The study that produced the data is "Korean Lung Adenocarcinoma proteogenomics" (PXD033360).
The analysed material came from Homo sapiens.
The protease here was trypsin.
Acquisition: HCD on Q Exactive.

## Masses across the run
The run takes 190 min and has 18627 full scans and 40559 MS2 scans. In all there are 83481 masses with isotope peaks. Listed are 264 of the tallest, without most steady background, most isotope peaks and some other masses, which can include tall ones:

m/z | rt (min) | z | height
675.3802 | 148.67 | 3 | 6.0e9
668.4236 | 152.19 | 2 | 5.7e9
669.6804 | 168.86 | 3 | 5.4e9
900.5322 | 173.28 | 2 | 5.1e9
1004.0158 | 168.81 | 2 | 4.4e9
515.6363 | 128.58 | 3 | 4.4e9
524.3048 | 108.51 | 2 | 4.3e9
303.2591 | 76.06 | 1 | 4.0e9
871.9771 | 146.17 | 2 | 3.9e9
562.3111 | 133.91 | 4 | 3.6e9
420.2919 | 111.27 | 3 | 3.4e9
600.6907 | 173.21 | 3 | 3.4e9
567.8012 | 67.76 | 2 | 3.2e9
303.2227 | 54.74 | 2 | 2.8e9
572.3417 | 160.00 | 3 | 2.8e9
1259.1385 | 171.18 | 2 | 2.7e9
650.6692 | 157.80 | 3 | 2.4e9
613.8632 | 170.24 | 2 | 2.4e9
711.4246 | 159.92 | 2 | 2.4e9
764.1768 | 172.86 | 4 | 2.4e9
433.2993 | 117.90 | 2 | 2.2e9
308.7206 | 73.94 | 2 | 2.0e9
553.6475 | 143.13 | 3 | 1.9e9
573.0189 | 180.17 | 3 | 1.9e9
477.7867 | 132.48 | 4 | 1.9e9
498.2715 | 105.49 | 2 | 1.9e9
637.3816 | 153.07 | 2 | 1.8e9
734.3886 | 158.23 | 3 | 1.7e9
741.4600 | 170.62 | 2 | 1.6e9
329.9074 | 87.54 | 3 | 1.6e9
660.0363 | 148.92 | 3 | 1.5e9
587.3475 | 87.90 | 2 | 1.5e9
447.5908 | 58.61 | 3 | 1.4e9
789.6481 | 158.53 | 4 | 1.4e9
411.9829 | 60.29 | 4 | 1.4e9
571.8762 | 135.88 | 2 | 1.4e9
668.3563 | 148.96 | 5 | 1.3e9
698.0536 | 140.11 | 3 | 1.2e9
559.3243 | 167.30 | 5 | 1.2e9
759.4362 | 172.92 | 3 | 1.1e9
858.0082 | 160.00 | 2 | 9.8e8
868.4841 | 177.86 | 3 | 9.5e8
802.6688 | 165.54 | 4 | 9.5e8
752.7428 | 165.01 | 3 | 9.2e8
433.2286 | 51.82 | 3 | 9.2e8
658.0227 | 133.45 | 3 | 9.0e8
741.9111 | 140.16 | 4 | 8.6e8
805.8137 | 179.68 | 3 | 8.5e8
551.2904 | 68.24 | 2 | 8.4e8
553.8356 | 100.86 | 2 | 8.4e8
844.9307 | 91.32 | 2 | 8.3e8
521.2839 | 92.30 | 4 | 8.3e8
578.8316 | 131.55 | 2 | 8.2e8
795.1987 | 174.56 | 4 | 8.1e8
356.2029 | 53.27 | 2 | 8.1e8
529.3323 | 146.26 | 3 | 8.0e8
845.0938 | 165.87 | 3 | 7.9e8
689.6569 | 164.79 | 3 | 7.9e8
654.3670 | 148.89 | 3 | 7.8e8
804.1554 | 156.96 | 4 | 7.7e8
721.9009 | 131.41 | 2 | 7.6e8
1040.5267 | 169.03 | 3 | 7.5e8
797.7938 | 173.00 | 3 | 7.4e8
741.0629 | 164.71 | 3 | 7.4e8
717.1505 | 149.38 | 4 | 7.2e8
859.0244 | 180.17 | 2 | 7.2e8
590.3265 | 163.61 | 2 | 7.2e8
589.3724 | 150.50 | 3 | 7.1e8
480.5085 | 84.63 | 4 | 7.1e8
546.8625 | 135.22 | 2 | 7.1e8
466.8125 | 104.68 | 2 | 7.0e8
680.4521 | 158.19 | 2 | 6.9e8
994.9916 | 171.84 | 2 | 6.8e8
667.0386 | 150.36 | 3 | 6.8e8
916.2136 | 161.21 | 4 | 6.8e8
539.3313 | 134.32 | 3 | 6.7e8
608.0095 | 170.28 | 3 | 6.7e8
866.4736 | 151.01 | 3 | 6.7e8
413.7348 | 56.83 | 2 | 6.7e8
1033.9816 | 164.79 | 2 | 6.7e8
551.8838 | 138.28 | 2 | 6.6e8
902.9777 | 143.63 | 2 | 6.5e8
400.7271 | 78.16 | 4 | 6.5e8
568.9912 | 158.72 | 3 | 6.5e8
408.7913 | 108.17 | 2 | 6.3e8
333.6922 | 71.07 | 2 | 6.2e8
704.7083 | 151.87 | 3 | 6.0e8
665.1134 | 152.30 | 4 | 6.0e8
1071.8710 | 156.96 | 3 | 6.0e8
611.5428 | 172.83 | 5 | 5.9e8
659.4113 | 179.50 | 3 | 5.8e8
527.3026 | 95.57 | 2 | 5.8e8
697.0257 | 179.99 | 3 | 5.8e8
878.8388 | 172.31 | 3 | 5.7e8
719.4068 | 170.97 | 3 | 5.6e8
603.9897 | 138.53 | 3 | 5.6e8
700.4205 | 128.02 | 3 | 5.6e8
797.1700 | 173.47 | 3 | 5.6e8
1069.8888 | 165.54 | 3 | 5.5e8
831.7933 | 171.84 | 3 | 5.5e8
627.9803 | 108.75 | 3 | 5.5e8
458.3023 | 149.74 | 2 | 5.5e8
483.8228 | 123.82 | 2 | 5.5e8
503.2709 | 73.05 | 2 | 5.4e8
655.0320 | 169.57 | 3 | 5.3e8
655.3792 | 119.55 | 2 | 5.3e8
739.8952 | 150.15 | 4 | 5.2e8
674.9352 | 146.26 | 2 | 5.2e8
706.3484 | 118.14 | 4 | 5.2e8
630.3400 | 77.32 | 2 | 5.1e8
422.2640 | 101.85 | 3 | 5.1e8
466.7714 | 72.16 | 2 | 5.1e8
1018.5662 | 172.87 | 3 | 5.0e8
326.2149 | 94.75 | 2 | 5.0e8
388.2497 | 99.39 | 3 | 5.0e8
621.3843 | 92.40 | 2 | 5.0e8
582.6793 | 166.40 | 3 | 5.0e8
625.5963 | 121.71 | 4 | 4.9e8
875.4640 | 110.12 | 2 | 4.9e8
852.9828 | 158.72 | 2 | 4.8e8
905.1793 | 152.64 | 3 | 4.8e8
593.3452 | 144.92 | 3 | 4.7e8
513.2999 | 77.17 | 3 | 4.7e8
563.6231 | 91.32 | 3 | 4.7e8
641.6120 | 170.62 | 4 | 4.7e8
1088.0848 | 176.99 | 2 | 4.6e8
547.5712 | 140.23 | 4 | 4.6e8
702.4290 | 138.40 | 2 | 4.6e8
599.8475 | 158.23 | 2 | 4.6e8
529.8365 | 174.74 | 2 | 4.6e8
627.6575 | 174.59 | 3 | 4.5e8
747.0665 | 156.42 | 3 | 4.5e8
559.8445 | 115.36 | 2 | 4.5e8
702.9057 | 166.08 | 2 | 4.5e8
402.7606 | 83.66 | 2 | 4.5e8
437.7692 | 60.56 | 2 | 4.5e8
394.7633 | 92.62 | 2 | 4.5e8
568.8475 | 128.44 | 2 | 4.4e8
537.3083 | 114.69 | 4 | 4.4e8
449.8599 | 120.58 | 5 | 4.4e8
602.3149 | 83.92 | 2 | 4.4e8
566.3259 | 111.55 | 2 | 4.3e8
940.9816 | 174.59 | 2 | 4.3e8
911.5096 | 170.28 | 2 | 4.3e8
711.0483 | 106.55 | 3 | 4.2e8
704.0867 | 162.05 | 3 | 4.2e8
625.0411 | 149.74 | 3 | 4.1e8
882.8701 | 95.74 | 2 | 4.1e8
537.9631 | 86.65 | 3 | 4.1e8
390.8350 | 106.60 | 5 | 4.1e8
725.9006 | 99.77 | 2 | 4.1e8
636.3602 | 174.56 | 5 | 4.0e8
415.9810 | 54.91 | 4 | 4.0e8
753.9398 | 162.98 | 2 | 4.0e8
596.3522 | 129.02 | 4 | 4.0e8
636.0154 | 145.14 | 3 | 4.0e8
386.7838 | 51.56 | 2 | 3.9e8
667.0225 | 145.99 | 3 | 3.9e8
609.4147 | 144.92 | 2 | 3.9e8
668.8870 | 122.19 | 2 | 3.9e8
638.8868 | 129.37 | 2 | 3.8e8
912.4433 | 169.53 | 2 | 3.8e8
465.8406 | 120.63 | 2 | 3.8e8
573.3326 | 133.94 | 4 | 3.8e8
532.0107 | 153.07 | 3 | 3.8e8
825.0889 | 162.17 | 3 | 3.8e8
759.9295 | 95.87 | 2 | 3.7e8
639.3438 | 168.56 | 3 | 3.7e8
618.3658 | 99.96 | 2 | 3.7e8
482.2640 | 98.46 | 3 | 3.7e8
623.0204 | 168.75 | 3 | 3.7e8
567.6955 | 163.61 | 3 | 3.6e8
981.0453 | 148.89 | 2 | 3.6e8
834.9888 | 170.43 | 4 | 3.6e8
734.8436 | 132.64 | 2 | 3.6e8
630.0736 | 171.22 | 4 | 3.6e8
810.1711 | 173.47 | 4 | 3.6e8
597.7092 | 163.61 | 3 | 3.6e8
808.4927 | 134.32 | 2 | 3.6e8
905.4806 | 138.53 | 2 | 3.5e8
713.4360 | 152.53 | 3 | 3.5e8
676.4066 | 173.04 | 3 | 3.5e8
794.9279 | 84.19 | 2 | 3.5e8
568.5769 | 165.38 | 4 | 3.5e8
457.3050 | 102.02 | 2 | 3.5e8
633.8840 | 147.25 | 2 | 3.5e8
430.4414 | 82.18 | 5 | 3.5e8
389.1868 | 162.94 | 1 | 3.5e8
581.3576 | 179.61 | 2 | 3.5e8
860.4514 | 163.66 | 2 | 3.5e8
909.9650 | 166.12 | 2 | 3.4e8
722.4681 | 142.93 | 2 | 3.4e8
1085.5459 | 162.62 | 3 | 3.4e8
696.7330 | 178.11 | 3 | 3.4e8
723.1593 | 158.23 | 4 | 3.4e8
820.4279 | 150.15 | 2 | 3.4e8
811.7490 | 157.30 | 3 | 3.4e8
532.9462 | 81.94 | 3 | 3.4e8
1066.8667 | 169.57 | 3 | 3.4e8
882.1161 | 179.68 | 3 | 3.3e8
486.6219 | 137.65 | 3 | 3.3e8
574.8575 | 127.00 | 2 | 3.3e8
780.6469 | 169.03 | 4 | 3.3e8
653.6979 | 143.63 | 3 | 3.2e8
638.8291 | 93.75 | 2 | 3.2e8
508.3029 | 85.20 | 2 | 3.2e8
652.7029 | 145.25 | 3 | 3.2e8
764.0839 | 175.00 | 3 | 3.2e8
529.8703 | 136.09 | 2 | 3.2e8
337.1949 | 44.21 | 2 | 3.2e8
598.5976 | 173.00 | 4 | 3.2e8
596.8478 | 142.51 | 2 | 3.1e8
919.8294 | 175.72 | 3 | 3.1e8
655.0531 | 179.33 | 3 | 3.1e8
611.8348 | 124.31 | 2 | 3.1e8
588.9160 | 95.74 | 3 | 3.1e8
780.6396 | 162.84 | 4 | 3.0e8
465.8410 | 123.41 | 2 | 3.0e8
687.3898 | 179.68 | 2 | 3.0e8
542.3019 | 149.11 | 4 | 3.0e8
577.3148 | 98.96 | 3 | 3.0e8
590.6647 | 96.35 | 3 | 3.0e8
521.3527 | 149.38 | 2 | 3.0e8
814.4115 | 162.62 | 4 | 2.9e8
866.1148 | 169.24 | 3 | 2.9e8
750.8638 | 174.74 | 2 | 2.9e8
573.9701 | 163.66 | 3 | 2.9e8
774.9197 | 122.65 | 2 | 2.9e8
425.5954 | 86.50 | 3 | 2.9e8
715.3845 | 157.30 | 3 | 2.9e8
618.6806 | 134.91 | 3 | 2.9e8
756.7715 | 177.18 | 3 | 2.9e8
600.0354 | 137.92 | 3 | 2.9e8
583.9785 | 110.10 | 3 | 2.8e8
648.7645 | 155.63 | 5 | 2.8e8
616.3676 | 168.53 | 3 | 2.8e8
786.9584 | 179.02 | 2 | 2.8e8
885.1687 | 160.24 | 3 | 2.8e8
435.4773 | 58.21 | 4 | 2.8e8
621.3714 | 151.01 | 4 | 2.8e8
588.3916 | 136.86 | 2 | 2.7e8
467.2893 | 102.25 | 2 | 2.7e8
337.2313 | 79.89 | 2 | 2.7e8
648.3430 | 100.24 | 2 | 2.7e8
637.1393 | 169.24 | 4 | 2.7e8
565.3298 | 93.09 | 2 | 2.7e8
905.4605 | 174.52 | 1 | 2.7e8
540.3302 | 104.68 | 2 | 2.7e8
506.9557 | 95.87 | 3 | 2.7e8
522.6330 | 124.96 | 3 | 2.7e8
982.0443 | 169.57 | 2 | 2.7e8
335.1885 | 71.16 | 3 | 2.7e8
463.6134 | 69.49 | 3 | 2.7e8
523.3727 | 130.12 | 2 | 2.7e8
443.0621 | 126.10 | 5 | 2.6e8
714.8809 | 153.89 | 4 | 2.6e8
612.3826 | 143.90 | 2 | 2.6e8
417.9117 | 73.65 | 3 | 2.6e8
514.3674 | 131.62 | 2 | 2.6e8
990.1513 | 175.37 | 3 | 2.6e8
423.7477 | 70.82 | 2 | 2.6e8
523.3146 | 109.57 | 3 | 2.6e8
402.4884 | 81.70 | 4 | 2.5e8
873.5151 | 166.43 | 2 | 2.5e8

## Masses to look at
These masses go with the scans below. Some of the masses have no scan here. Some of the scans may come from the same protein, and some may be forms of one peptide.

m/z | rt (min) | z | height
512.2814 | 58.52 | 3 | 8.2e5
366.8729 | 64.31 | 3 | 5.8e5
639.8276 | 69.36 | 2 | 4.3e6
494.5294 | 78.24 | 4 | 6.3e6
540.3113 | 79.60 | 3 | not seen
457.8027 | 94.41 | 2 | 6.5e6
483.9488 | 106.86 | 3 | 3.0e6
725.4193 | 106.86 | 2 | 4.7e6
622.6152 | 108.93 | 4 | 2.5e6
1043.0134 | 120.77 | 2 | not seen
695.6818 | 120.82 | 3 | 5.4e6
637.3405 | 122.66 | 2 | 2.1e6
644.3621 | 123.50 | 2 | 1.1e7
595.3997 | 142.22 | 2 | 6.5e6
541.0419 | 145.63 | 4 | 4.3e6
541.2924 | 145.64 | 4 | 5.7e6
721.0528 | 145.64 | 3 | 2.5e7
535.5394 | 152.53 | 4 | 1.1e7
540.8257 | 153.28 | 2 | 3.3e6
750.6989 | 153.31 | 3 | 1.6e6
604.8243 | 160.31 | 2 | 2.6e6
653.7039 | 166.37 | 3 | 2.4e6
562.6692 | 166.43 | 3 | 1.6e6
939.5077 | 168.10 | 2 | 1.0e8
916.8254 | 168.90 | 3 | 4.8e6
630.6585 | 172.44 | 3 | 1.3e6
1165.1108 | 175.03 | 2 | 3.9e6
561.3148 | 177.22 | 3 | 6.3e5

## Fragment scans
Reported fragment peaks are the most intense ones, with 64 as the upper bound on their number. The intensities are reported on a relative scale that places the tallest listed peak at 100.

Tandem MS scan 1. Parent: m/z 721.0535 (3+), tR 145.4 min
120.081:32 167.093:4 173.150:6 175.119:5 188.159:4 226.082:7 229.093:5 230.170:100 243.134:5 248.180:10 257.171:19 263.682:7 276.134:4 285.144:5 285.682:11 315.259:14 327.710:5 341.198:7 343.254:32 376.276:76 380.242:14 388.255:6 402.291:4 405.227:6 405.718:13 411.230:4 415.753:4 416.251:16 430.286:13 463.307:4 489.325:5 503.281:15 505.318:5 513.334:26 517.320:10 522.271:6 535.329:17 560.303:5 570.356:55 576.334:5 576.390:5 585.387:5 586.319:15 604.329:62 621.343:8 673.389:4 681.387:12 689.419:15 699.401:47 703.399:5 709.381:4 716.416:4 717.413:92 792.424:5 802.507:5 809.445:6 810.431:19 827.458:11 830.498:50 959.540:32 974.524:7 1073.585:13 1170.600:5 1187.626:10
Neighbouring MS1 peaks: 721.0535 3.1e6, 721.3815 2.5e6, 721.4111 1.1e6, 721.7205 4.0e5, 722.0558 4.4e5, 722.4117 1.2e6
Peptide call: (+229.16)-WSTIIENNFQEGHK(+229.16)
Probability correct: 0.99
From: Interferon-induced GTP-binding protein Mx1 (MX1, P20591)
Annotation:
m/z 120.081: F immonium
m/z 229.093: internal NN
m/z 230.170: tag ion
m/z 243.134: internal IE
m/z 257.171: y2 2+
m/z 276.134: internal FQ
m/z 285.682: y3 2+
m/z 341.198: y4-H2O 2+
m/z 376.276: y1
m/z 388.255: a1
m/z 405.227: y5-H2O 2+
m/z 405.718: y5-NH3 2+
m/z 416.251: b1
m/z 503.281: b2
m/z 513.334: y2
m/z 570.356: y3
m/z 576.334: a3
m/z 586.319: b3-H2O
m/z 604.329: b3
m/z 681.387: y4-H2O
m/z 689.419: a4
m/z 699.401: y4
m/z 717.413: b4
m/z 802.507: a5
m/z 809.445: y5-H2O
m/z 810.431: y5-NH3
m/z 827.458: y5
m/z 830.498: b5
m/z 959.540: b6
m/z 974.524: y6
m/z 1073.585: b7
m/z 1170.600: b8-NH3
m/z 1187.626: b8

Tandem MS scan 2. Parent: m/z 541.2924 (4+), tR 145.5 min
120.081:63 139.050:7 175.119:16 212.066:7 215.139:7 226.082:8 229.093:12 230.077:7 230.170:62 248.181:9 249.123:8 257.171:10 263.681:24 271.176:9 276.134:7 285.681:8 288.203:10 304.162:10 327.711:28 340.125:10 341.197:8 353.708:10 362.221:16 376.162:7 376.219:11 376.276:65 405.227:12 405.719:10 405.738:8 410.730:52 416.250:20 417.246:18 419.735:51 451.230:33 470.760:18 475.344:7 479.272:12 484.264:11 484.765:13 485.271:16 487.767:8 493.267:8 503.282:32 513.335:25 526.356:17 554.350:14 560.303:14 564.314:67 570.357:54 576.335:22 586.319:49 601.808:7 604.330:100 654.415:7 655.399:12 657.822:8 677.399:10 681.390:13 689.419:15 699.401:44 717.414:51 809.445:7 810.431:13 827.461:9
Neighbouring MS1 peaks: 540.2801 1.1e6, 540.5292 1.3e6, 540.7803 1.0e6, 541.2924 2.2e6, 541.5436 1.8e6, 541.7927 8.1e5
Peptide call: (+229.16)-WSTIIENNFQEGHK(+229.16) via the M+1 peak
Probability correct: 0.99
From: Interferon-induced GTP-binding protein Mx1 (MX1, P20591)
Annotation:
m/z 120.081: F immonium
m/z 215.139: internal TI
m/z 229.093: internal NN
m/z 230.170: tag ion
m/z 257.171: y2 2+
m/z 276.134: internal FQ
m/z 285.681: y3 2+
m/z 341.197: y4-H2O 2+
m/z 376.162: internal NNF
m/z 376.276: y1
m/z 405.227: y5-H2O 2+
m/z 405.719: y5-NH3 2+
m/z 416.250: b1
m/z 485.271: b2-H2O
m/z 487.767: y6 2+
m/z 503.282: b2
m/z 513.335: y2
m/z 570.357: y3
m/z 576.335: a3
m/z 586.319: b3-H2O
m/z 601.808: y8 2+
m/z 604.330: b3
m/z 657.822: y9-NH3 2+
m/z 681.390: y4-H2O
m/z 689.419: a4
m/z 699.401: y4
m/z 717.414: b4
m/z 809.445: y5-H2O
m/z 810.431: y5-NH3
m/z 827.461: y5

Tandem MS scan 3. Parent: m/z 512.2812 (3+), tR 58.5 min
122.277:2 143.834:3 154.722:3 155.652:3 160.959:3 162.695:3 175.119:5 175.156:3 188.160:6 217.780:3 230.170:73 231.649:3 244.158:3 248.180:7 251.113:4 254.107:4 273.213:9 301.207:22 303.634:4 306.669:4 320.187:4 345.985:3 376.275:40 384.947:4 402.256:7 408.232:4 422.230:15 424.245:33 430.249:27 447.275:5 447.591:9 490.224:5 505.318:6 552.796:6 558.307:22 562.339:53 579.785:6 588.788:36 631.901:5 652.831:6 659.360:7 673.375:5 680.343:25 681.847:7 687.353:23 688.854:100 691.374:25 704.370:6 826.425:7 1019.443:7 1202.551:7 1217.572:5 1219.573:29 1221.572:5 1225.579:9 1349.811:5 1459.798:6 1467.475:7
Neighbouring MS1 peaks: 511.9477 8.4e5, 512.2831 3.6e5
Peptide call: (+229.16)-AEQEREGEK(+229.16) via the M+1 peak
Probability correct: 0.99
From: Interferon-induced GTP-binding protein Mx1 (MX1, P20591)
Annotation:
m/z 230.170: tag ion
m/z 244.158: y2-H2O 2+
m/z 273.213: a1
m/z 301.207: b1
m/z 376.275: y1
m/z 402.256: a2
m/z 422.230: b5 2+
m/z 424.245: y5 2+
m/z 430.249: b2
m/z 505.318: y2
m/z 552.796: y7 2+
m/z 558.307: b3
m/z 562.339: y3
m/z 579.785: b8 2+
m/z 659.360: a4
m/z 673.375: y4-H2O
m/z 687.353: b4
m/z 826.425: b5-NH3

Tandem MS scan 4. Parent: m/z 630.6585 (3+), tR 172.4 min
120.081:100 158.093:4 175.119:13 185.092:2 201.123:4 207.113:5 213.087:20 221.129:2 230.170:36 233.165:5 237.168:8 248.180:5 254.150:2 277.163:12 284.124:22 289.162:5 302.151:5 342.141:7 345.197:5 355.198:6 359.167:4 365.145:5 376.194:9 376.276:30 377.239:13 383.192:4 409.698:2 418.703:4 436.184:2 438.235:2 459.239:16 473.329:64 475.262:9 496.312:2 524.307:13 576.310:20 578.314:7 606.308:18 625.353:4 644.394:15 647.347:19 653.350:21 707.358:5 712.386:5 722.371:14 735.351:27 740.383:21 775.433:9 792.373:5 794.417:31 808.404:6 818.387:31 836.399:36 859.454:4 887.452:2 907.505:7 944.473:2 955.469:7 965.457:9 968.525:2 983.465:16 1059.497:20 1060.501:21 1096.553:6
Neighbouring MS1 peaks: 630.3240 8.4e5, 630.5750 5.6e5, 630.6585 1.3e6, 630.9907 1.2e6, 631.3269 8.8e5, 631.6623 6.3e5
Peptide call: (+229.16)-DNFETFLFATVSNR
Probability correct: 0.99
From: NFX1-type zinc finger-containing protein 1 (ZNFX1, Q9P2E3)
Annotation:
m/z 120.081: F immonium
m/z 158.093: y1-NH3
m/z 175.119: y1
m/z 201.123: internal TV
m/z 230.170: tag ion
m/z 289.162: y2
m/z 345.197: b1
m/z 359.167: y3-NH3
m/z 376.194: y3
m/z 459.239: b2
m/z 475.262: y4
m/z 576.310: y5
m/z 578.314: y10 2+
m/z 606.308: b3
m/z 647.347: y6
m/z 707.358: y12-H2O 2+
m/z 735.351: b4
m/z 794.417: y7
m/z 808.404: a5
m/z 818.387: b5-H2O
m/z 836.399: b5
m/z 907.505: y8
m/z 955.469: a6
m/z 965.457: b6-H2O
m/z 983.465: b6
m/z 1096.553: b7

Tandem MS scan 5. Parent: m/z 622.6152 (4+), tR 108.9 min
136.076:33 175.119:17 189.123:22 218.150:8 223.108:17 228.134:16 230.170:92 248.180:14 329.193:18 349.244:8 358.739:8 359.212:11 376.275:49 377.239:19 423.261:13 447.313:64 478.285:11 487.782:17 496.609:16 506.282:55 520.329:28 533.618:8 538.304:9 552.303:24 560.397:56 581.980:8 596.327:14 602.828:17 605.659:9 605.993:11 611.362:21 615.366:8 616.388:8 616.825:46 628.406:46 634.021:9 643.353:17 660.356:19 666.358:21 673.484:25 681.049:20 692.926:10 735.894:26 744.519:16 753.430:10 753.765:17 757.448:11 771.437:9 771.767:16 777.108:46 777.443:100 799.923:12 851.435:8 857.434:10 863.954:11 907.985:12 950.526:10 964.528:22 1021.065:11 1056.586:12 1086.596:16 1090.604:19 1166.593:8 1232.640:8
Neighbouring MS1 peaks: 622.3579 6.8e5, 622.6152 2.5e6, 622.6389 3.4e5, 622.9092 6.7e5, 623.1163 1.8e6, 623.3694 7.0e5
Peptide call: (+229.16)-EK(+229.16)EEEEVRQQALLAK(+229.16)
Probability correct: 0.99
From: DnaJ homolog subfamily C member 2 (DNAJC2, Q99543)
Annotation:
m/z 230.170: tag ion
m/z 358.739: b2 2+
m/z 359.212: b1
m/z 376.275: y1
m/z 423.261: b3 2+
m/z 447.313: y2
m/z 487.782: b4 2+
m/z 496.609: b8 3+
m/z 552.303: b5 2+
m/z 560.397: y3
m/z 581.980: b10 3+
m/z 605.659: b11 3+
m/z 605.993: b11 3+ isotope
m/z 616.825: b6 2+
m/z 628.406: y9 2+
m/z 643.353: b12 3+
m/z 666.358: b7 2+
m/z 673.484: y4
m/z 681.049: b13 3+
m/z 692.926: y10 2+
m/z 735.894: b8-NH3 2+
m/z 744.519: y5
m/z 757.448: y11 2+
m/z 799.923: b9-NH3 2+
m/z 863.954: b10-NH3 2+
m/z 907.985: b11 2+
m/z 964.528: b12 2+
m/z 1021.065: b13 2+
m/z 1056.586: b14 2+
m/z 1232.640: b6

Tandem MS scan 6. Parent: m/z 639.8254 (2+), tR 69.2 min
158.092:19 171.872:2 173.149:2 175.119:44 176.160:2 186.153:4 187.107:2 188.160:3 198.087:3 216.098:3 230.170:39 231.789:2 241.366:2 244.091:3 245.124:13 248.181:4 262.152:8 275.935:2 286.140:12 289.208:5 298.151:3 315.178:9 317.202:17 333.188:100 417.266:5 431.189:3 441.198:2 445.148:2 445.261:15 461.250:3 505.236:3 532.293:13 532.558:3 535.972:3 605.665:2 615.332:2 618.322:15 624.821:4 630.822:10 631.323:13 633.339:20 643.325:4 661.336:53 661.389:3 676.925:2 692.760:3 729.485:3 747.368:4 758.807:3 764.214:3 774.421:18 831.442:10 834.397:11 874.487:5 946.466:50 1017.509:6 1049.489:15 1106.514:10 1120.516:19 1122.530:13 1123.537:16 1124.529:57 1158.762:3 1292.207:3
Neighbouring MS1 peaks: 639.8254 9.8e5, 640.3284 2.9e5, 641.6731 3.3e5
Peptide call: (+229.16)-RC(+57.02)DIGDASR
Probability correct: 0.99
From: Terminal uridylyltransferase 4 (TUT4, Q5TAX3)
Annotation:
m/z 158.092: y1-NH3
m/z 175.119: y1
m/z 216.098: y4-NH3 2+
m/z 230.170: tag ion
m/z 244.091: internal GDA
m/z 245.124: y2-NH3
m/z 262.152: y2
m/z 286.140: internal DIG
m/z 315.178: y3-H2O
m/z 333.188: y3
m/z 431.189: y4-NH3
m/z 505.236: y5
m/z 618.322: y6
m/z 630.822: parent-H2O 2+
m/z 631.323: parent-NH3 2+
m/z 633.339: a3
m/z 643.325: b3-H2O
m/z 661.336: b3
m/z 774.421: b4
m/z 831.442: b5
m/z 946.466: b6
m/z 1017.509: b7

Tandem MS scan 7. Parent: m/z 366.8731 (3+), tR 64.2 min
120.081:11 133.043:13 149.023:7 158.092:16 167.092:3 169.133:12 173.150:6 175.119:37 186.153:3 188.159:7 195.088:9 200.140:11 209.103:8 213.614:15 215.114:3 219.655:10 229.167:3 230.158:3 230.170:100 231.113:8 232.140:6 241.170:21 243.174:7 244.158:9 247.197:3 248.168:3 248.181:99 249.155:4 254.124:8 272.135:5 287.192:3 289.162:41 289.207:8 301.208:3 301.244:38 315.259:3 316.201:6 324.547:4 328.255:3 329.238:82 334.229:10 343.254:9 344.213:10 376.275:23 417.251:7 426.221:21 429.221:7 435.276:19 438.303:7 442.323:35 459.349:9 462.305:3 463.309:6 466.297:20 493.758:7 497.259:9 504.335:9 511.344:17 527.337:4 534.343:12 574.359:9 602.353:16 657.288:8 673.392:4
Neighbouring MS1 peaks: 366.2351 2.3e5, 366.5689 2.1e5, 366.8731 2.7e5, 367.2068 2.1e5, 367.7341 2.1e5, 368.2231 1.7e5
Peptide call: (+229.16)-VLC(+57.02)AHGGR
Probability correct: 0.99
From: Zinc finger CCCH-type antiviral protein 1-like (ZC3HAV1L, Q96H79)
Annotation:
m/z 133.043: C(cam) immonium
m/z 158.092: y1-NH3
m/z 175.119: y1
m/z 213.614: y4 2+
m/z 215.114: y2-NH3
m/z 230.170: tag ion
m/z 232.140: y2
m/z 272.135: y3-NH3
m/z 289.162: y3
m/z 301.244: a1
m/z 329.238: b1
m/z 426.221: y4
m/z 442.323: b2
m/z 497.259: y5
m/z 574.359: a3
m/z 602.353: b3
m/z 657.288: y6
m/z 673.392: b4

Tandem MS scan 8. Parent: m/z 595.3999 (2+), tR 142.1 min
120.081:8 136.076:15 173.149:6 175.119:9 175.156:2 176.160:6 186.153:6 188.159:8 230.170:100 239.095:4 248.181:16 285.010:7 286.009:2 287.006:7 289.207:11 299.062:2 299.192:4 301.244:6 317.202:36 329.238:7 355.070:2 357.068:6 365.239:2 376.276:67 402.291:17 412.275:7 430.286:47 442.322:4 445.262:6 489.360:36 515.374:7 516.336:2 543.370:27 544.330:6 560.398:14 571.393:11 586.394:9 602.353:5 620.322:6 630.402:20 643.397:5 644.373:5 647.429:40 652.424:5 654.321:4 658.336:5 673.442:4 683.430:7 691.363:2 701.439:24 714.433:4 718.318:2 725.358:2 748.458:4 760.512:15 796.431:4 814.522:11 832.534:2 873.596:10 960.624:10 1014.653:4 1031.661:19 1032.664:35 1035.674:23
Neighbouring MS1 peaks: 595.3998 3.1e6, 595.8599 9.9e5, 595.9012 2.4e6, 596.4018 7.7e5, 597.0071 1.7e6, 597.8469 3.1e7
Peptide call: (+229.16)-SLISALK(+229.16)
Probability correct: 0.50
Other candidates: (+229.16)-SLISAIK(+229.16) [0.50]
I/L variants: identical fragment masses.
From: Protein DOP1B (DOP1B, Q9Y3R5) (or a close relative)
Annotation for the first candidate:
m/z 230.170: tag ion
m/z 289.207: a1
m/z 317.202: b1
m/z 376.276: y1
m/z 402.291: a2
m/z 412.275: b2-H2O
m/z 430.286: b2
m/z 489.360: y2
m/z 515.374: a3
m/z 543.370: b3
m/z 560.398: y3
m/z 586.394: parent-H2O 2+
m/z 630.402: b4
m/z 647.429: y4
m/z 673.442: a5
m/z 683.430: b5-H2O
m/z 701.439: b5
m/z 760.512: y5
m/z 814.522: b6
m/z 873.596: y6

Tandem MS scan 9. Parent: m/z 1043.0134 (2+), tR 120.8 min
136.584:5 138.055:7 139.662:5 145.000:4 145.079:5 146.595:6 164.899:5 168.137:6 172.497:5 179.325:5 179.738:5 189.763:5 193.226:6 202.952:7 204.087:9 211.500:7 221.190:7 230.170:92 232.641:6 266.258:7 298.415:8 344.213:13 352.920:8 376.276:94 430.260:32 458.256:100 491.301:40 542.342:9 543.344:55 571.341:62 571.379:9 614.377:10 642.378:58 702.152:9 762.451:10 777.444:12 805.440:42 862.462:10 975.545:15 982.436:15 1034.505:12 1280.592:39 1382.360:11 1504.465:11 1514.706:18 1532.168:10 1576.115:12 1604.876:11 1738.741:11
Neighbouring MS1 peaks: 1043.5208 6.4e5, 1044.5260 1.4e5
Peptide call: (+229.16)-NNIAYGLQSC(+57.02)EDDK(+229.16)
Probability correct: 0.90
From: Antigen peptide transporter 2 (TAP2, Q03519)
Annotation:
m/z 230.170: tag ion
m/z 344.213: b1
m/z 376.276: y1
m/z 430.260: a2
m/z 458.256: b2
m/z 491.301: y2
m/z 543.344: a3
m/z 571.341: b3
m/z 642.378: b4
m/z 777.444: a5
m/z 805.440: b5
m/z 862.462: b6
m/z 975.545: b7
m/z 982.436: y6
m/z 1034.505: parent-NH3 2+
m/z 1280.592: y9
m/z 1514.706: y11

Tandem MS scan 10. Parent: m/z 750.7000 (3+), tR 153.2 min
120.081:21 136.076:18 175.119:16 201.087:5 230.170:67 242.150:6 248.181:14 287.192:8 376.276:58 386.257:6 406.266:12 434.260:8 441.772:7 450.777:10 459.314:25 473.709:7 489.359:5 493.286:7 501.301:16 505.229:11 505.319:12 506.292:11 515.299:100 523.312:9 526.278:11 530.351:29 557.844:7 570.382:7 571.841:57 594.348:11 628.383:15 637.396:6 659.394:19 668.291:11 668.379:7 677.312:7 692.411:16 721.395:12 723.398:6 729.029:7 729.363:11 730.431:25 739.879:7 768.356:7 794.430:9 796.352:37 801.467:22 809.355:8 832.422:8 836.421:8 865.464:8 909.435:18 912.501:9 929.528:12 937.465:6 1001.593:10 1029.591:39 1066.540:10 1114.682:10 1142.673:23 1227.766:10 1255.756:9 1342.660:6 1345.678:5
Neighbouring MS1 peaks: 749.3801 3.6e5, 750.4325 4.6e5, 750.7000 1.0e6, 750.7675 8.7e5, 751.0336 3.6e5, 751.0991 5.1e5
Peptide call: (+229.16)-DC(+57.02)YQIISGFTDSEEK(+229.16)
Probability correct: 0.90
From: FYVE, RhoGEF and PH domain-containing protein 4 (FGD4, Q96M96)
Annotation:
m/z 120.081: F immonium
m/z 136.076: Y immonium
m/z 230.170: tag ion
m/z 376.276: y1
m/z 505.229: b2
m/z 505.319: y2
m/z 668.291: b3
m/z 721.395: y4
m/z 768.356: a4
m/z 796.352: b4
m/z 836.421: y5
m/z 909.435: b5
m/z 937.465: y6
Looks chimeric with: (+229.16)-RVAGSVTELIQAAEAM(+15.99)K(+229.16) (3+), giving y2 523.312, y3 594.348, y5 794.430, y6 865.464, b8 1029.591, b9 1142.673, b10 1255.756

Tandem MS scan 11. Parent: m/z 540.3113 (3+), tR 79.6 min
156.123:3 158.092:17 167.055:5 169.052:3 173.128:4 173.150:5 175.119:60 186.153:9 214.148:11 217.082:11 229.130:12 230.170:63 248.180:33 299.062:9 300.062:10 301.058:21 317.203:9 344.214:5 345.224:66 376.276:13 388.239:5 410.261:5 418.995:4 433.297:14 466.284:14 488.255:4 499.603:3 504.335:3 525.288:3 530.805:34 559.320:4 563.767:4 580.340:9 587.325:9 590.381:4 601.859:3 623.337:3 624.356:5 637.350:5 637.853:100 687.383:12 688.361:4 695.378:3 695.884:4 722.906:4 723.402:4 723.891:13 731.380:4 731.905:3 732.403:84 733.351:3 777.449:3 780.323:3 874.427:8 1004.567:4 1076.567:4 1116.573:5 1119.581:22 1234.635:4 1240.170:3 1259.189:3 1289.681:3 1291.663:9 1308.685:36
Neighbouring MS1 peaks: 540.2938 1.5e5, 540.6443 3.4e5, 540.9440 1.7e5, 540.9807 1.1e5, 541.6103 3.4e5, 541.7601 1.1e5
Peptide call: (+229.16)-SAK(+229.16)GEEVDVAR
Probability correct: 0.99
From: N(G),N(G)-dimethylarginine dimethylaminohydrolase 1 (DDAH1, O94760)
Annotation:
m/z 158.092: y1-NH3
m/z 175.119: y1
m/z 229.130: y2-NH3
m/z 230.170: tag ion
m/z 317.203: b1
m/z 345.224: y3
m/z 388.239: b2
m/z 466.284: b5 2+
m/z 530.805: b6 2+
m/z 559.320: y5
m/z 580.340: b7 2+
m/z 637.853: b8 2+
m/z 687.383: b9 2+
m/z 688.361: y6
m/z 722.906: b10 2+
m/z 723.402: b10 2+ isotope
m/z 874.427: y8

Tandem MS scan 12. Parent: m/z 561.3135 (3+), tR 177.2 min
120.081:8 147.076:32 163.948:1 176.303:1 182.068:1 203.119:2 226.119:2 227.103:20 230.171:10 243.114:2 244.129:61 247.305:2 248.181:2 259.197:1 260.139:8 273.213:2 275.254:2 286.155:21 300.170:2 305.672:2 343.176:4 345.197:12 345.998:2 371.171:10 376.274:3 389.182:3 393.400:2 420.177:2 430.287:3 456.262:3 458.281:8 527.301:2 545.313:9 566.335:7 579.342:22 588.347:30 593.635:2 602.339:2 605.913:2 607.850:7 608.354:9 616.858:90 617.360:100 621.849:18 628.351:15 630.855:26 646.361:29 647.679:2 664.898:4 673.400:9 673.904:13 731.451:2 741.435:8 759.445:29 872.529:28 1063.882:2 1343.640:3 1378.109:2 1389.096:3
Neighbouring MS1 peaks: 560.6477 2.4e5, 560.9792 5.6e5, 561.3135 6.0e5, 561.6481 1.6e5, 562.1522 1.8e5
Peptide call: (+229.16)-DLSTLLTM(+15.99)FGLPQ via the M+1 peak
Probability correct: 0.90
From: Peroxisomal targeting signal 1 receptor (PEX5, P50542)
Annotation:
m/z 120.081: F immonium
m/z 147.076: y1
m/z 226.119: y2-H2O
m/z 227.103: y2-NH3
m/z 230.171: tag ion
m/z 244.129: y2
m/z 345.197: b1
m/z 430.287: a2
m/z 458.281: b2
m/z 527.301: b3-H2O
m/z 545.313: b3
m/z 628.351: b4-H2O
m/z 646.361: b4
m/z 731.451: a5
m/z 741.435: b5-H2O
m/z 759.445: b5
m/z 872.529: b6

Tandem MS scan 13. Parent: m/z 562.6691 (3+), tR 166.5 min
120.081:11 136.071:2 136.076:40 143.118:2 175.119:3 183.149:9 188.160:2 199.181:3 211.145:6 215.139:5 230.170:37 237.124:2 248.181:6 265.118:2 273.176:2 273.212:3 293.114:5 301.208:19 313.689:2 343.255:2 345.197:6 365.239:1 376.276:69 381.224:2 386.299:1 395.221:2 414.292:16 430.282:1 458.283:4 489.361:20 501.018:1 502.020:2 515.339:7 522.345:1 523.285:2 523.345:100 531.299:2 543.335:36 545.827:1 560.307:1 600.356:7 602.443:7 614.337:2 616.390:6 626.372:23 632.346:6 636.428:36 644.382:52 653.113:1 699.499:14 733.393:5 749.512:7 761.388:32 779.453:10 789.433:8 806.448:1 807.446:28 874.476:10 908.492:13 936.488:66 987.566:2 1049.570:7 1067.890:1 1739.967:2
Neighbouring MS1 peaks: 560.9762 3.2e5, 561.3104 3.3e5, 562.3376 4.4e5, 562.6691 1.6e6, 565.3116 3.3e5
Peptide call: (+229.16)-ALETYEIIFK(+229.16) via the M+1 peak
Probability correct: 0.99
From: Protein DOP1B (DOP1B, Q9Y3R5) (or a close relative)
Annotation:
m/z 120.081: F immonium
m/z 136.076: Y immonium
m/z 230.170: tag ion
m/z 237.124: internal TY-CO
m/z 265.118: internal TY
m/z 273.212: a1
m/z 293.114: internal YE
m/z 301.208: b1
m/z 376.276: y1
m/z 386.299: a2
m/z 414.292: b2
m/z 515.339: a3
m/z 523.345: y2
m/z 543.335: b3
m/z 616.390: a4
m/z 626.372: b4-H2O
m/z 636.428: y3
m/z 644.382: b4
m/z 749.512: y4
m/z 779.453: a5
m/z 789.433: b5-H2O
m/z 807.446: b5
m/z 908.492: a6
m/z 936.488: b6
m/z 1049.570: b7

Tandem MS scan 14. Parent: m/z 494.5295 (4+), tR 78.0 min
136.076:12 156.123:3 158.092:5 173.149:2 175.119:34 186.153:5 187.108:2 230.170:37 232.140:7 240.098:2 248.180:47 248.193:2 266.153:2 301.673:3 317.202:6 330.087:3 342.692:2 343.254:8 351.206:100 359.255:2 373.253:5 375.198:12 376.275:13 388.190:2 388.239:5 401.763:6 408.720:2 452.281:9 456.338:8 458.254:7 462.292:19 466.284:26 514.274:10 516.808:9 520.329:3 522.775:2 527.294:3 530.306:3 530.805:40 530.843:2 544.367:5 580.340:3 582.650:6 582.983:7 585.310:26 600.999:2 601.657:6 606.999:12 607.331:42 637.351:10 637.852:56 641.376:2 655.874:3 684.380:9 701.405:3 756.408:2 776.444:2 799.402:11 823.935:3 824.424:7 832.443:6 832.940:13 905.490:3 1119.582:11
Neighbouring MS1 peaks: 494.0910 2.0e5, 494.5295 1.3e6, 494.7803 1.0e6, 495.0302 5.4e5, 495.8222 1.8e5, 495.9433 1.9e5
Compared with scan 11, the neutral mass is about 356.18 Da heavier. Shared peaks include that scan's b1, b2, b5 2+, b6 2+, b7 2+, b8 2+ and y1. Moved by the same mass: scan 11's y3 to 701.405 (y6 here).
Peptide call: (+229.16)-SAK(+229.16)GEEVDVARAER
Probability correct: 0.99
From: N(G),N(G)-dimethylarginine dimethylaminohydrolase 1 (DDAH1, O94760)
Annotation:
m/z 158.092: y1-NH3
m/z 175.119: y1
m/z 230.170: tag ion
m/z 266.153: y4 2+
m/z 301.673: y5 2+
m/z 317.202: b1
m/z 342.692: y6-NH3 2+
m/z 351.206: y6 2+
m/z 373.253: b3 2+
m/z 375.198: y3
m/z 388.239: b2
m/z 401.763: b4 2+
m/z 408.720: y7 2+
m/z 458.254: y8 2+
m/z 466.284: b5 2+
m/z 514.274: y4-NH3
m/z 522.775: y9 2+
m/z 530.805: b6 2+
m/z 580.340: b7 2+
m/z 585.310: y5-NH3
m/z 600.999: b13 3+
m/z 637.852: b8 2+
m/z 684.380: y6-NH3
m/z 701.405: y6
m/z 799.402: y7-NH3

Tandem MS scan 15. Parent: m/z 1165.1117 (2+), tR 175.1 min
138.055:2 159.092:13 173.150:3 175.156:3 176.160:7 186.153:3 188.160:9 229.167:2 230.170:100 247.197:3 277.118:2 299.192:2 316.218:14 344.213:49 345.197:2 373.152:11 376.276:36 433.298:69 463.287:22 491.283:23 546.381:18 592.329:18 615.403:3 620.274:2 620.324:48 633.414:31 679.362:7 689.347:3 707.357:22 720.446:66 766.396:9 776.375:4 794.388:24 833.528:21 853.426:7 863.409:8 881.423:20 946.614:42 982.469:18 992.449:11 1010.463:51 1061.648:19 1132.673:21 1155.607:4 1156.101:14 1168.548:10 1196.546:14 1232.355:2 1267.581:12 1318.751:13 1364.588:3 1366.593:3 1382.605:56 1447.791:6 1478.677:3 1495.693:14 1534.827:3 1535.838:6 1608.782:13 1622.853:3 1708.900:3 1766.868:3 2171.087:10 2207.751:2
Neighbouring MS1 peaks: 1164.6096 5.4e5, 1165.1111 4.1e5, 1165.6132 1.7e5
Peptide call: (+229.16)-NFESSSEWADLISSLGK(+229.16) via the M+1 peak
Probability correct: 0.99
From: Protein DOP1B (DOP1B, Q9Y3R5)
Annotation:
m/z 159.092: W immonium
m/z 230.170: tag ion
m/z 277.118: internal FE
m/z 316.218: a1
m/z 344.213: b1
m/z 373.152: internal WAD
m/z 376.276: y1
m/z 433.298: y2
m/z 463.287: a2
m/z 491.283: b2
m/z 546.381: y3
m/z 592.329: a3
m/z 615.403: y4-H2O
m/z 620.324: b3
m/z 633.414: y4
m/z 679.362: a4
m/z 689.347: b4-H2O
m/z 707.357: b4
m/z 720.446: y5
m/z 766.396: a5
m/z 776.375: b5-H2O
m/z 794.388: b5
m/z 833.528: y6
m/z 853.426: a6
m/z 863.409: b6-H2O
m/z 881.423: b6
m/z 946.614: y7
m/z 982.469: a7
m/z 992.449: b7-H2O
m/z 1010.463: b7
m/z 1061.648: y8
m/z 1132.673: y9
m/z 1155.607: parent-H2O 2+
m/z 1156.101: parent-NH3 2+
m/z 1168.548: a8
m/z 1196.546: b8
m/z 1267.581: b9
m/z 1318.751: y10
m/z 1364.588: b10-H2O
m/z 1382.605: b10
m/z 1447.791: y11
m/z 1478.677: b11-NH3
m/z 1495.693: b11
m/z 1534.827: y12
m/z 1535.838: y12 isotope
m/z 1608.782: b12
m/z 1708.900: y14

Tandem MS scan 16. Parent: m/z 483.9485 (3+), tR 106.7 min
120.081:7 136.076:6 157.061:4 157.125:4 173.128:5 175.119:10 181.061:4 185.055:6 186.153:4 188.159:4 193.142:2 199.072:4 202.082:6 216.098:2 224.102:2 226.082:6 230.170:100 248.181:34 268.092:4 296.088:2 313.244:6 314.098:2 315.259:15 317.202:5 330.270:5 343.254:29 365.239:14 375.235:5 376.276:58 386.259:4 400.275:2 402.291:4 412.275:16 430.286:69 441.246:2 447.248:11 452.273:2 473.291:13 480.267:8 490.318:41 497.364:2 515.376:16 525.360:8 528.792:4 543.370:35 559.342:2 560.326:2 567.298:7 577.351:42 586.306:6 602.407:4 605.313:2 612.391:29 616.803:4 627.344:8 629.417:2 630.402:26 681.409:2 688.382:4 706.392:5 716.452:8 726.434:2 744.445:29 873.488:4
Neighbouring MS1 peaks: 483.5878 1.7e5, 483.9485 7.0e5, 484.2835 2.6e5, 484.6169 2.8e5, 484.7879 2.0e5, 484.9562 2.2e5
Peptide call: (+229.16)-ISLSNESNK(+229.16)
Probability correct: 0.99
From: Glycogen phosphorylase, liver form (PYGL, P06737)
Annotation:
m/z 202.082: internal SN
m/z 230.170: tag ion
m/z 315.259: a1
m/z 343.254: b1
m/z 376.276: y1
m/z 402.291: a2
m/z 412.275: b2-H2O
m/z 430.286: b2
m/z 473.291: y2-NH3
m/z 490.318: y2
m/z 515.376: a3
m/z 525.360: b3-H2O
m/z 543.370: b3
m/z 559.342: y3-H2O
m/z 560.326: y3-NH3
m/z 577.351: y3
m/z 602.407: a4
m/z 612.391: b4-H2O
m/z 630.402: b4
m/z 688.382: y4-H2O
m/z 706.392: y4
m/z 716.452: a5
m/z 726.434: b5-H2O
m/z 744.445: b5
m/z 873.488: b6

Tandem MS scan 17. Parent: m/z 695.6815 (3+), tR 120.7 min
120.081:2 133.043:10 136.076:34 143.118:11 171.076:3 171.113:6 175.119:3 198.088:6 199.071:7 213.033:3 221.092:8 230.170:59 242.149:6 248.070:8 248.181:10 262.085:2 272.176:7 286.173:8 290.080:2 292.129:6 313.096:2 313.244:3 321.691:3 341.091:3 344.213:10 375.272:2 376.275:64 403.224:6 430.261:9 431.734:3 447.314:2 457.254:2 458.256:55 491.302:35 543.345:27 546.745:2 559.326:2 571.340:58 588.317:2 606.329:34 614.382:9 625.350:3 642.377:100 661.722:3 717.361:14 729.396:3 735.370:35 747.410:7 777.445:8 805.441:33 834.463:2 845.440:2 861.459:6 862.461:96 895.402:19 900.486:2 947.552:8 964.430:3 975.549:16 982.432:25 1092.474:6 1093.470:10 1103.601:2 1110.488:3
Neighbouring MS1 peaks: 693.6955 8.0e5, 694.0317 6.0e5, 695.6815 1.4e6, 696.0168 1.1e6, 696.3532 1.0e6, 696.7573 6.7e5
The same neutral mass as scan 9, in a different charge state and at about the same time. Shared peaks include that scan's b3, b4, b5, b6, b7, y1, y2 and y6.
Peptide call: (+229.16)-NNIAYGLQSC(+57.02)EDDK(+229.16)
Probability correct: 0.99
From: Antigen peptide transporter 2 (TAP2, Q03519)
Annotation:
m/z 133.043: C(cam) immonium
m/z 136.076: Y immonium
m/z 143.118: internal GL-CO
m/z 171.113: internal GL
m/z 221.092: internal YG
m/z 230.170: tag ion
m/z 242.149: internal LQ
m/z 248.070: internal SC(+57.02)
m/z 262.085: internal C(+57.02)E-CO
m/z 290.080: internal C(+57.02)E
m/z 292.129: internal AYG
m/z 344.213: b1
m/z 376.275: y1
m/z 430.261: a2
m/z 458.256: b2
m/z 491.302: y2
m/z 543.345: a3
m/z 546.745: y7-H2O 2+
m/z 571.340: b3
m/z 588.317: y3-H2O
m/z 606.329: y3
m/z 614.382: a4
m/z 625.350: b4-NH3
m/z 642.377: b4
m/z 717.361: y4-H2O
m/z 735.370: y4
m/z 777.445: a5
m/z 805.441: b5
m/z 834.463: a6
m/z 845.440: b6-NH3
m/z 862.461: b6
m/z 895.402: y5
m/z 947.552: a7
m/z 964.430: y6-H2O
m/z 975.549: b7
m/z 982.432: y6
m/z 1092.474: y7-H2O
m/z 1093.470: y7-NH3
m/z 1103.601: b8
m/z 1110.488: y7

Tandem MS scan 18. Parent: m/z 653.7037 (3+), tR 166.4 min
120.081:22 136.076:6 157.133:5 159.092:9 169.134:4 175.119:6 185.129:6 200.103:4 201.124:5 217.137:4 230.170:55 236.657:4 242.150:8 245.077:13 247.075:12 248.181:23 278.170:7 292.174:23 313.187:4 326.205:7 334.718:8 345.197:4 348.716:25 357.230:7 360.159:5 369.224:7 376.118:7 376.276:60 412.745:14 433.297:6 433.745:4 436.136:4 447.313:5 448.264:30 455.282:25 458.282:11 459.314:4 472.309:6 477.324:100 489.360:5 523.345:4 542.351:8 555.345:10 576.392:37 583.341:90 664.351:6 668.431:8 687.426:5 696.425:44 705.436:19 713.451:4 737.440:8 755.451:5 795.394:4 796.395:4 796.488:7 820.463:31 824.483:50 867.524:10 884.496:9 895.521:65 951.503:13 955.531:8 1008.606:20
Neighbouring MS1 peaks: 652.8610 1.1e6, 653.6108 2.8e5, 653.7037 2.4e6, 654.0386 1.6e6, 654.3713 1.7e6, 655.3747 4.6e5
Peptide call: (+229.16)-PQQIQALMDEVTK(+229.16)
Probability correct: 0.99
From: Methionine--tRNA ligase, cytoplasmic (MARS1, P56192)
Annotation:
m/z 157.133: internal AL-CO
m/z 185.129: internal AL
m/z 200.103: internal QA
m/z 201.124: internal VT
m/z 230.170: tag ion
m/z 242.150: internal QI
m/z 245.077: internal DE
m/z 247.075: internal MD
m/z 313.187: internal IQA
m/z 360.159: internal LMD
m/z 376.118: internal MDE
m/z 376.276: y1
m/z 455.282: b2
m/z 459.314: y2-H2O
m/z 477.324: y2
m/z 555.345: a3
m/z 576.392: y3
m/z 583.341: b3
m/z 668.431: a4
m/z 687.426: y4-H2O
m/z 696.425: b4
m/z 705.436: y4
m/z 796.488: a5
m/z 820.463: y5
m/z 824.483: b5
m/z 867.524: a6
m/z 895.521: b6
m/z 951.503: y6
m/z 1008.606: b7

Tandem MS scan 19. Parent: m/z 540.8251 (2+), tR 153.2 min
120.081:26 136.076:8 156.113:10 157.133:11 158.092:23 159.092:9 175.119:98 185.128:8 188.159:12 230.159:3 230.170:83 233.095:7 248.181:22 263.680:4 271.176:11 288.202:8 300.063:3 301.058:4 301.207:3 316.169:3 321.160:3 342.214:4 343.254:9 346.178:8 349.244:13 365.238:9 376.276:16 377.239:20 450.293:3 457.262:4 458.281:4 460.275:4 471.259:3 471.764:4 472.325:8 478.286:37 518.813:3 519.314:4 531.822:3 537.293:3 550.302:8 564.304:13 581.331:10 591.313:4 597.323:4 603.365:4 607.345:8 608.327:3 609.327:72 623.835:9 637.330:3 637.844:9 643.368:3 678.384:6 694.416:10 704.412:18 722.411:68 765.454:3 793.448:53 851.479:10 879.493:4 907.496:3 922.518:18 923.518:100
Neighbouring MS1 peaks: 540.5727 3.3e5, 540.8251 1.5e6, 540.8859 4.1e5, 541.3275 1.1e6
Peptide call: (+229.16)-FTMLALR
Probability correct: 0.99
From: Cytochrome P450 2S1 (CYP2S1, Q96SQ9)
Annotation:
m/z 120.081: F immonium
m/z 157.133: internal LA-CO
m/z 158.092: y1-NH3
m/z 175.119: y1
m/z 185.128: internal LA
m/z 230.170: tag ion
m/z 233.095: internal TM
m/z 271.176: y2-NH3
m/z 288.202: y2
m/z 316.169: internal MLA
m/z 342.214: y3-NH3
m/z 346.178: internal TML
m/z 349.244: a1
m/z 377.239: b1
m/z 450.293: a2
m/z 460.275: b2-H2O
m/z 472.325: y4
m/z 478.286: b2
m/z 531.822: parent-H2O 2+
m/z 581.331: a3
m/z 591.313: b3-H2O
m/z 603.365: y5
m/z 609.327: b3
m/z 694.416: a4
m/z 704.412: y6
m/z 722.411: b4
m/z 765.454: a5
m/z 793.448: b5

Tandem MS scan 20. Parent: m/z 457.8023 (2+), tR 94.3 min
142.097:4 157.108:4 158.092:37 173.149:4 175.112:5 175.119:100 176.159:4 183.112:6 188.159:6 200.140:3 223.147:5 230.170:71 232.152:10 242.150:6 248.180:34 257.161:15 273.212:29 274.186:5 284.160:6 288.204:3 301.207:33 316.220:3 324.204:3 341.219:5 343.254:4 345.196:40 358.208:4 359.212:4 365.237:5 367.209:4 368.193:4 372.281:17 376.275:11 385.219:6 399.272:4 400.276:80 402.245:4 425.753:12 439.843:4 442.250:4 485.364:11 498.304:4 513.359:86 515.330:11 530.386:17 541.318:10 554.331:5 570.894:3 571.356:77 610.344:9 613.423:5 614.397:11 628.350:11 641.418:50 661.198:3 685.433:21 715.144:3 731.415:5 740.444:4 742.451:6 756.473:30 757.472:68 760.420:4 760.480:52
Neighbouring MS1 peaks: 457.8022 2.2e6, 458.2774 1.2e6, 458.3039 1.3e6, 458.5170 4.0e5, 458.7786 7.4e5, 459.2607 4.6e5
Peptide call: no reliable match

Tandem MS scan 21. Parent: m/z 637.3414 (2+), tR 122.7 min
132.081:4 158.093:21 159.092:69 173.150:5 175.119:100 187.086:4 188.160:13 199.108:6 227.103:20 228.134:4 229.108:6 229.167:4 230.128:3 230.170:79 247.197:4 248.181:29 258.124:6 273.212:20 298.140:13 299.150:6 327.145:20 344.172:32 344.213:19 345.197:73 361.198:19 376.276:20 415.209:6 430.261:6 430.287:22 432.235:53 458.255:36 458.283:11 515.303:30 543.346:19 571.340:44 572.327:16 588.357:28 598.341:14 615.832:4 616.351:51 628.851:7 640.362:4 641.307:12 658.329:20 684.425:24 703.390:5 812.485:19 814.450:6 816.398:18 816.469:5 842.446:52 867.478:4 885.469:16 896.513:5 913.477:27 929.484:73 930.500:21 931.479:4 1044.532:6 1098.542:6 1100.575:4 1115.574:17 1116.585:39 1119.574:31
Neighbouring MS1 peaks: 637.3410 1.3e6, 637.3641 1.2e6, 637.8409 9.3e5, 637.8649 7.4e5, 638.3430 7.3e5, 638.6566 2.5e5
Peptide call: (+229.16)-DIGTPEAWR
Probability correct: 0.99
From: AT-rich interactive domain-containing protein 1A (ARID1A, O14497)
Annotation:
m/z 158.093: y1-NH3
m/z 159.092: W immonium
m/z 175.119: y1
m/z 199.108: internal TP
m/z 227.103: internal PE
m/z 230.128: internal AW-CO
m/z 230.170: tag ion
m/z 258.124: internal AW
m/z 298.140: internal PEA
m/z 344.172: y2-NH3
m/z 345.197: b1
m/z 361.198: y2
m/z 415.209: y3-NH3
m/z 430.287: a2
m/z 432.235: y3
m/z 458.283: b2
m/z 515.303: b3
m/z 588.357: a4
m/z 598.341: b4-H2O
m/z 616.351: b4
m/z 641.307: y5-NH3
m/z 658.329: y5
m/z 814.450: a6
m/z 816.398: y7
m/z 842.446: b6
m/z 913.477: b7
m/z 929.484: y8
Looks chimeric with: (+229.16)-NNIIQTWR (2+), giving b2 458.255, b3 571.340, b4 684.425, y5 703.390, b5 812.485, y6 816.469

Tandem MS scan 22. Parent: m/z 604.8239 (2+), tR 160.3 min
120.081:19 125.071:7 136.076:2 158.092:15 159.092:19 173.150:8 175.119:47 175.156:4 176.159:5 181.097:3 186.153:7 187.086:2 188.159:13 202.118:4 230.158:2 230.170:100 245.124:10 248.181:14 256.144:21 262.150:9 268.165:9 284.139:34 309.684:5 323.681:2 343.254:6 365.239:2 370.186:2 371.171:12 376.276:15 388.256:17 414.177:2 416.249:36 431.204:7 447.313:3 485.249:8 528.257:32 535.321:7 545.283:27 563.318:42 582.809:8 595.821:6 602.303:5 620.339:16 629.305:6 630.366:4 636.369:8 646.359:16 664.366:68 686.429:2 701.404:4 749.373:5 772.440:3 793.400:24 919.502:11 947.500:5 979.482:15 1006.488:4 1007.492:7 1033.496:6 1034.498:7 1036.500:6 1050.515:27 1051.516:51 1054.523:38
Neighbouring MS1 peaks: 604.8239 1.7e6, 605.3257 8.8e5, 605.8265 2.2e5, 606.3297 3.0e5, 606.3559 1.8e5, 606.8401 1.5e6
Peptide call: (+229.16)-WFTPWSR
Probability correct: 0.95
From: Glutamine-dependent NAD(+) synthetase (NADSYN1, Q6IA69)
Annotation:
m/z 120.081: F immonium
m/z 158.092: y1-NH3
m/z 159.092: W immonium
m/z 175.119: y1
m/z 230.170: tag ion
m/z 245.124: y2-NH3
m/z 256.144: internal PW-CO
m/z 262.150: y2
m/z 284.139: internal PW
m/z 371.171: internal PWS
m/z 388.256: a1
m/z 416.249: b1
m/z 431.204: y3-NH3
m/z 528.257: y4-NH3
m/z 535.321: a2
m/z 545.283: y4
m/z 563.318: b2
m/z 595.821: parent-H2O 2+
m/z 629.305: y5-NH3
m/z 636.369: a3
m/z 646.359: b3-H2O
m/z 664.366: b3
m/z 793.400: y6
m/z 919.502: a5
m/z 947.500: b5

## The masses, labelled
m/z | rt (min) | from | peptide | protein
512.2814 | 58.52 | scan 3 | (+229.16)-AEQEREGEK(+229.16) via the M+1 peak | MX1
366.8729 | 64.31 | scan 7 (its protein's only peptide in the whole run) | (+229.16)-VLC(+57.02)AHGGR | ZC3HAV1L (rests on one peptide)
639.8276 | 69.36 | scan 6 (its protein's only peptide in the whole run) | (+229.16)-RC(+57.02)DIGDASR | TUT4 (rests on one peptide)
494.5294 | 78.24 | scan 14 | (+229.16)-SAK(+229.16)GEEVDVARAER | DDAH1
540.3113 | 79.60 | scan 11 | (+229.16)-SAK(+229.16)GEEVDVAR | DDAH1
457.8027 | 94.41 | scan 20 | no label | -
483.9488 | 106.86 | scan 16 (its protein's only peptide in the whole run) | (+229.16)-ISLSNESNK(+229.16) | PYGL (rests on one peptide)
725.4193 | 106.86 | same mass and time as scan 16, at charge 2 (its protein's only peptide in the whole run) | (+229.16)-ISLSNESNK(+229.16) | PYGL (rests on one peptide)
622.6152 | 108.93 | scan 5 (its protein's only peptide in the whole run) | (+229.16)-EK(+229.16)EEEEVRQQALLAK(+229.16) | DNAJC2 (rests on one peptide)
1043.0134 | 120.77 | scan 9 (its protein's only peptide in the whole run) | (+229.16)-NNIAYGLQSC(+57.02)EDDK(+229.16) | TAP2 (rests on one peptide)
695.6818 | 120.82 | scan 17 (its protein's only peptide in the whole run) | (+229.16)-NNIAYGLQSC(+57.02)EDDK(+229.16) | TAP2 (rests on one peptide)
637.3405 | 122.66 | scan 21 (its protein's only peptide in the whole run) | (+229.16)-DIGTPEAWR | ARID1A (rests on one peptide)
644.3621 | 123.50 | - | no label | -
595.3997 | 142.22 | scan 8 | (+229.16)-SLISALK(+229.16) (I or L uncertain) | DOP1B (or a close relative)
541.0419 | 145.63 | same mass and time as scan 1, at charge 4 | (+229.16)-WSTIIENNFQEGHK(+229.16) | MX1
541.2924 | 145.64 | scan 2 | (+229.16)-WSTIIENNFQEGHK(+229.16) via the M+1 peak | MX1
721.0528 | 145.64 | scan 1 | (+229.16)-WSTIIENNFQEGHK(+229.16) | MX1
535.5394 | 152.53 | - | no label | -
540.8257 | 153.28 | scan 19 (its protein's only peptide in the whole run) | (+229.16)-FTMLALR | CYP2S1 (rests on one peptide)
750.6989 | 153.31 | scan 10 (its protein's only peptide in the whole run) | (+229.16)-DC(+57.02)YQIISGFTDSEEK(+229.16) | FGD4 (rests on one peptide)
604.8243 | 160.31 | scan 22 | (+229.16)-WFTPWSR | NADSYN1
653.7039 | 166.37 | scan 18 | (+229.16)-PQQIQALMDEVTK(+229.16) | MARS1
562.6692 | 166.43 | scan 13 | (+229.16)-ALETYEIIFK(+229.16) via the M+1 peak | DOP1B (or a close relative)
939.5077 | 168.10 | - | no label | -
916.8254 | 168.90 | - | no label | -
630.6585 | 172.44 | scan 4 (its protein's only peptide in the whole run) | (+229.16)-DNFETFLFATVSNR | ZNFX1 (rests on one peptide)
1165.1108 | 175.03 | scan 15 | (+229.16)-NFESSSEWADLISSLGK(+229.16) via the M+1 peak | DOP1B
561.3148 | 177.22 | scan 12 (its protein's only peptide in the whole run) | (+229.16)-DLSTLLTM(+15.99)FGLPQ via the M+1 peak | PEX5 (rests on one peptide)

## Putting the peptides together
- Scans 1, 2 and 3: 2 peptides of Interferon-induced GTP-binding protein Mx1 (MX1, P20591). These scans cover residues 414-427 and 511-519 of its 662 residues.
- Scans 8, 13 and 15: 3 peptides of Protein DOP1B (DOP1B, Q9Y3R5). These scans cover residues 27-43, 83-92 and 414-420 of its 2298 residues. 2 of the peptides could also come from a close relative.
- Scans 11 and 14: 2 peptides of N(G),N(G)-dimethylarginine dimethylaminohydrolase 1 (DDAH1, O94760). These scans cover residues 32-45 of its 285 residues.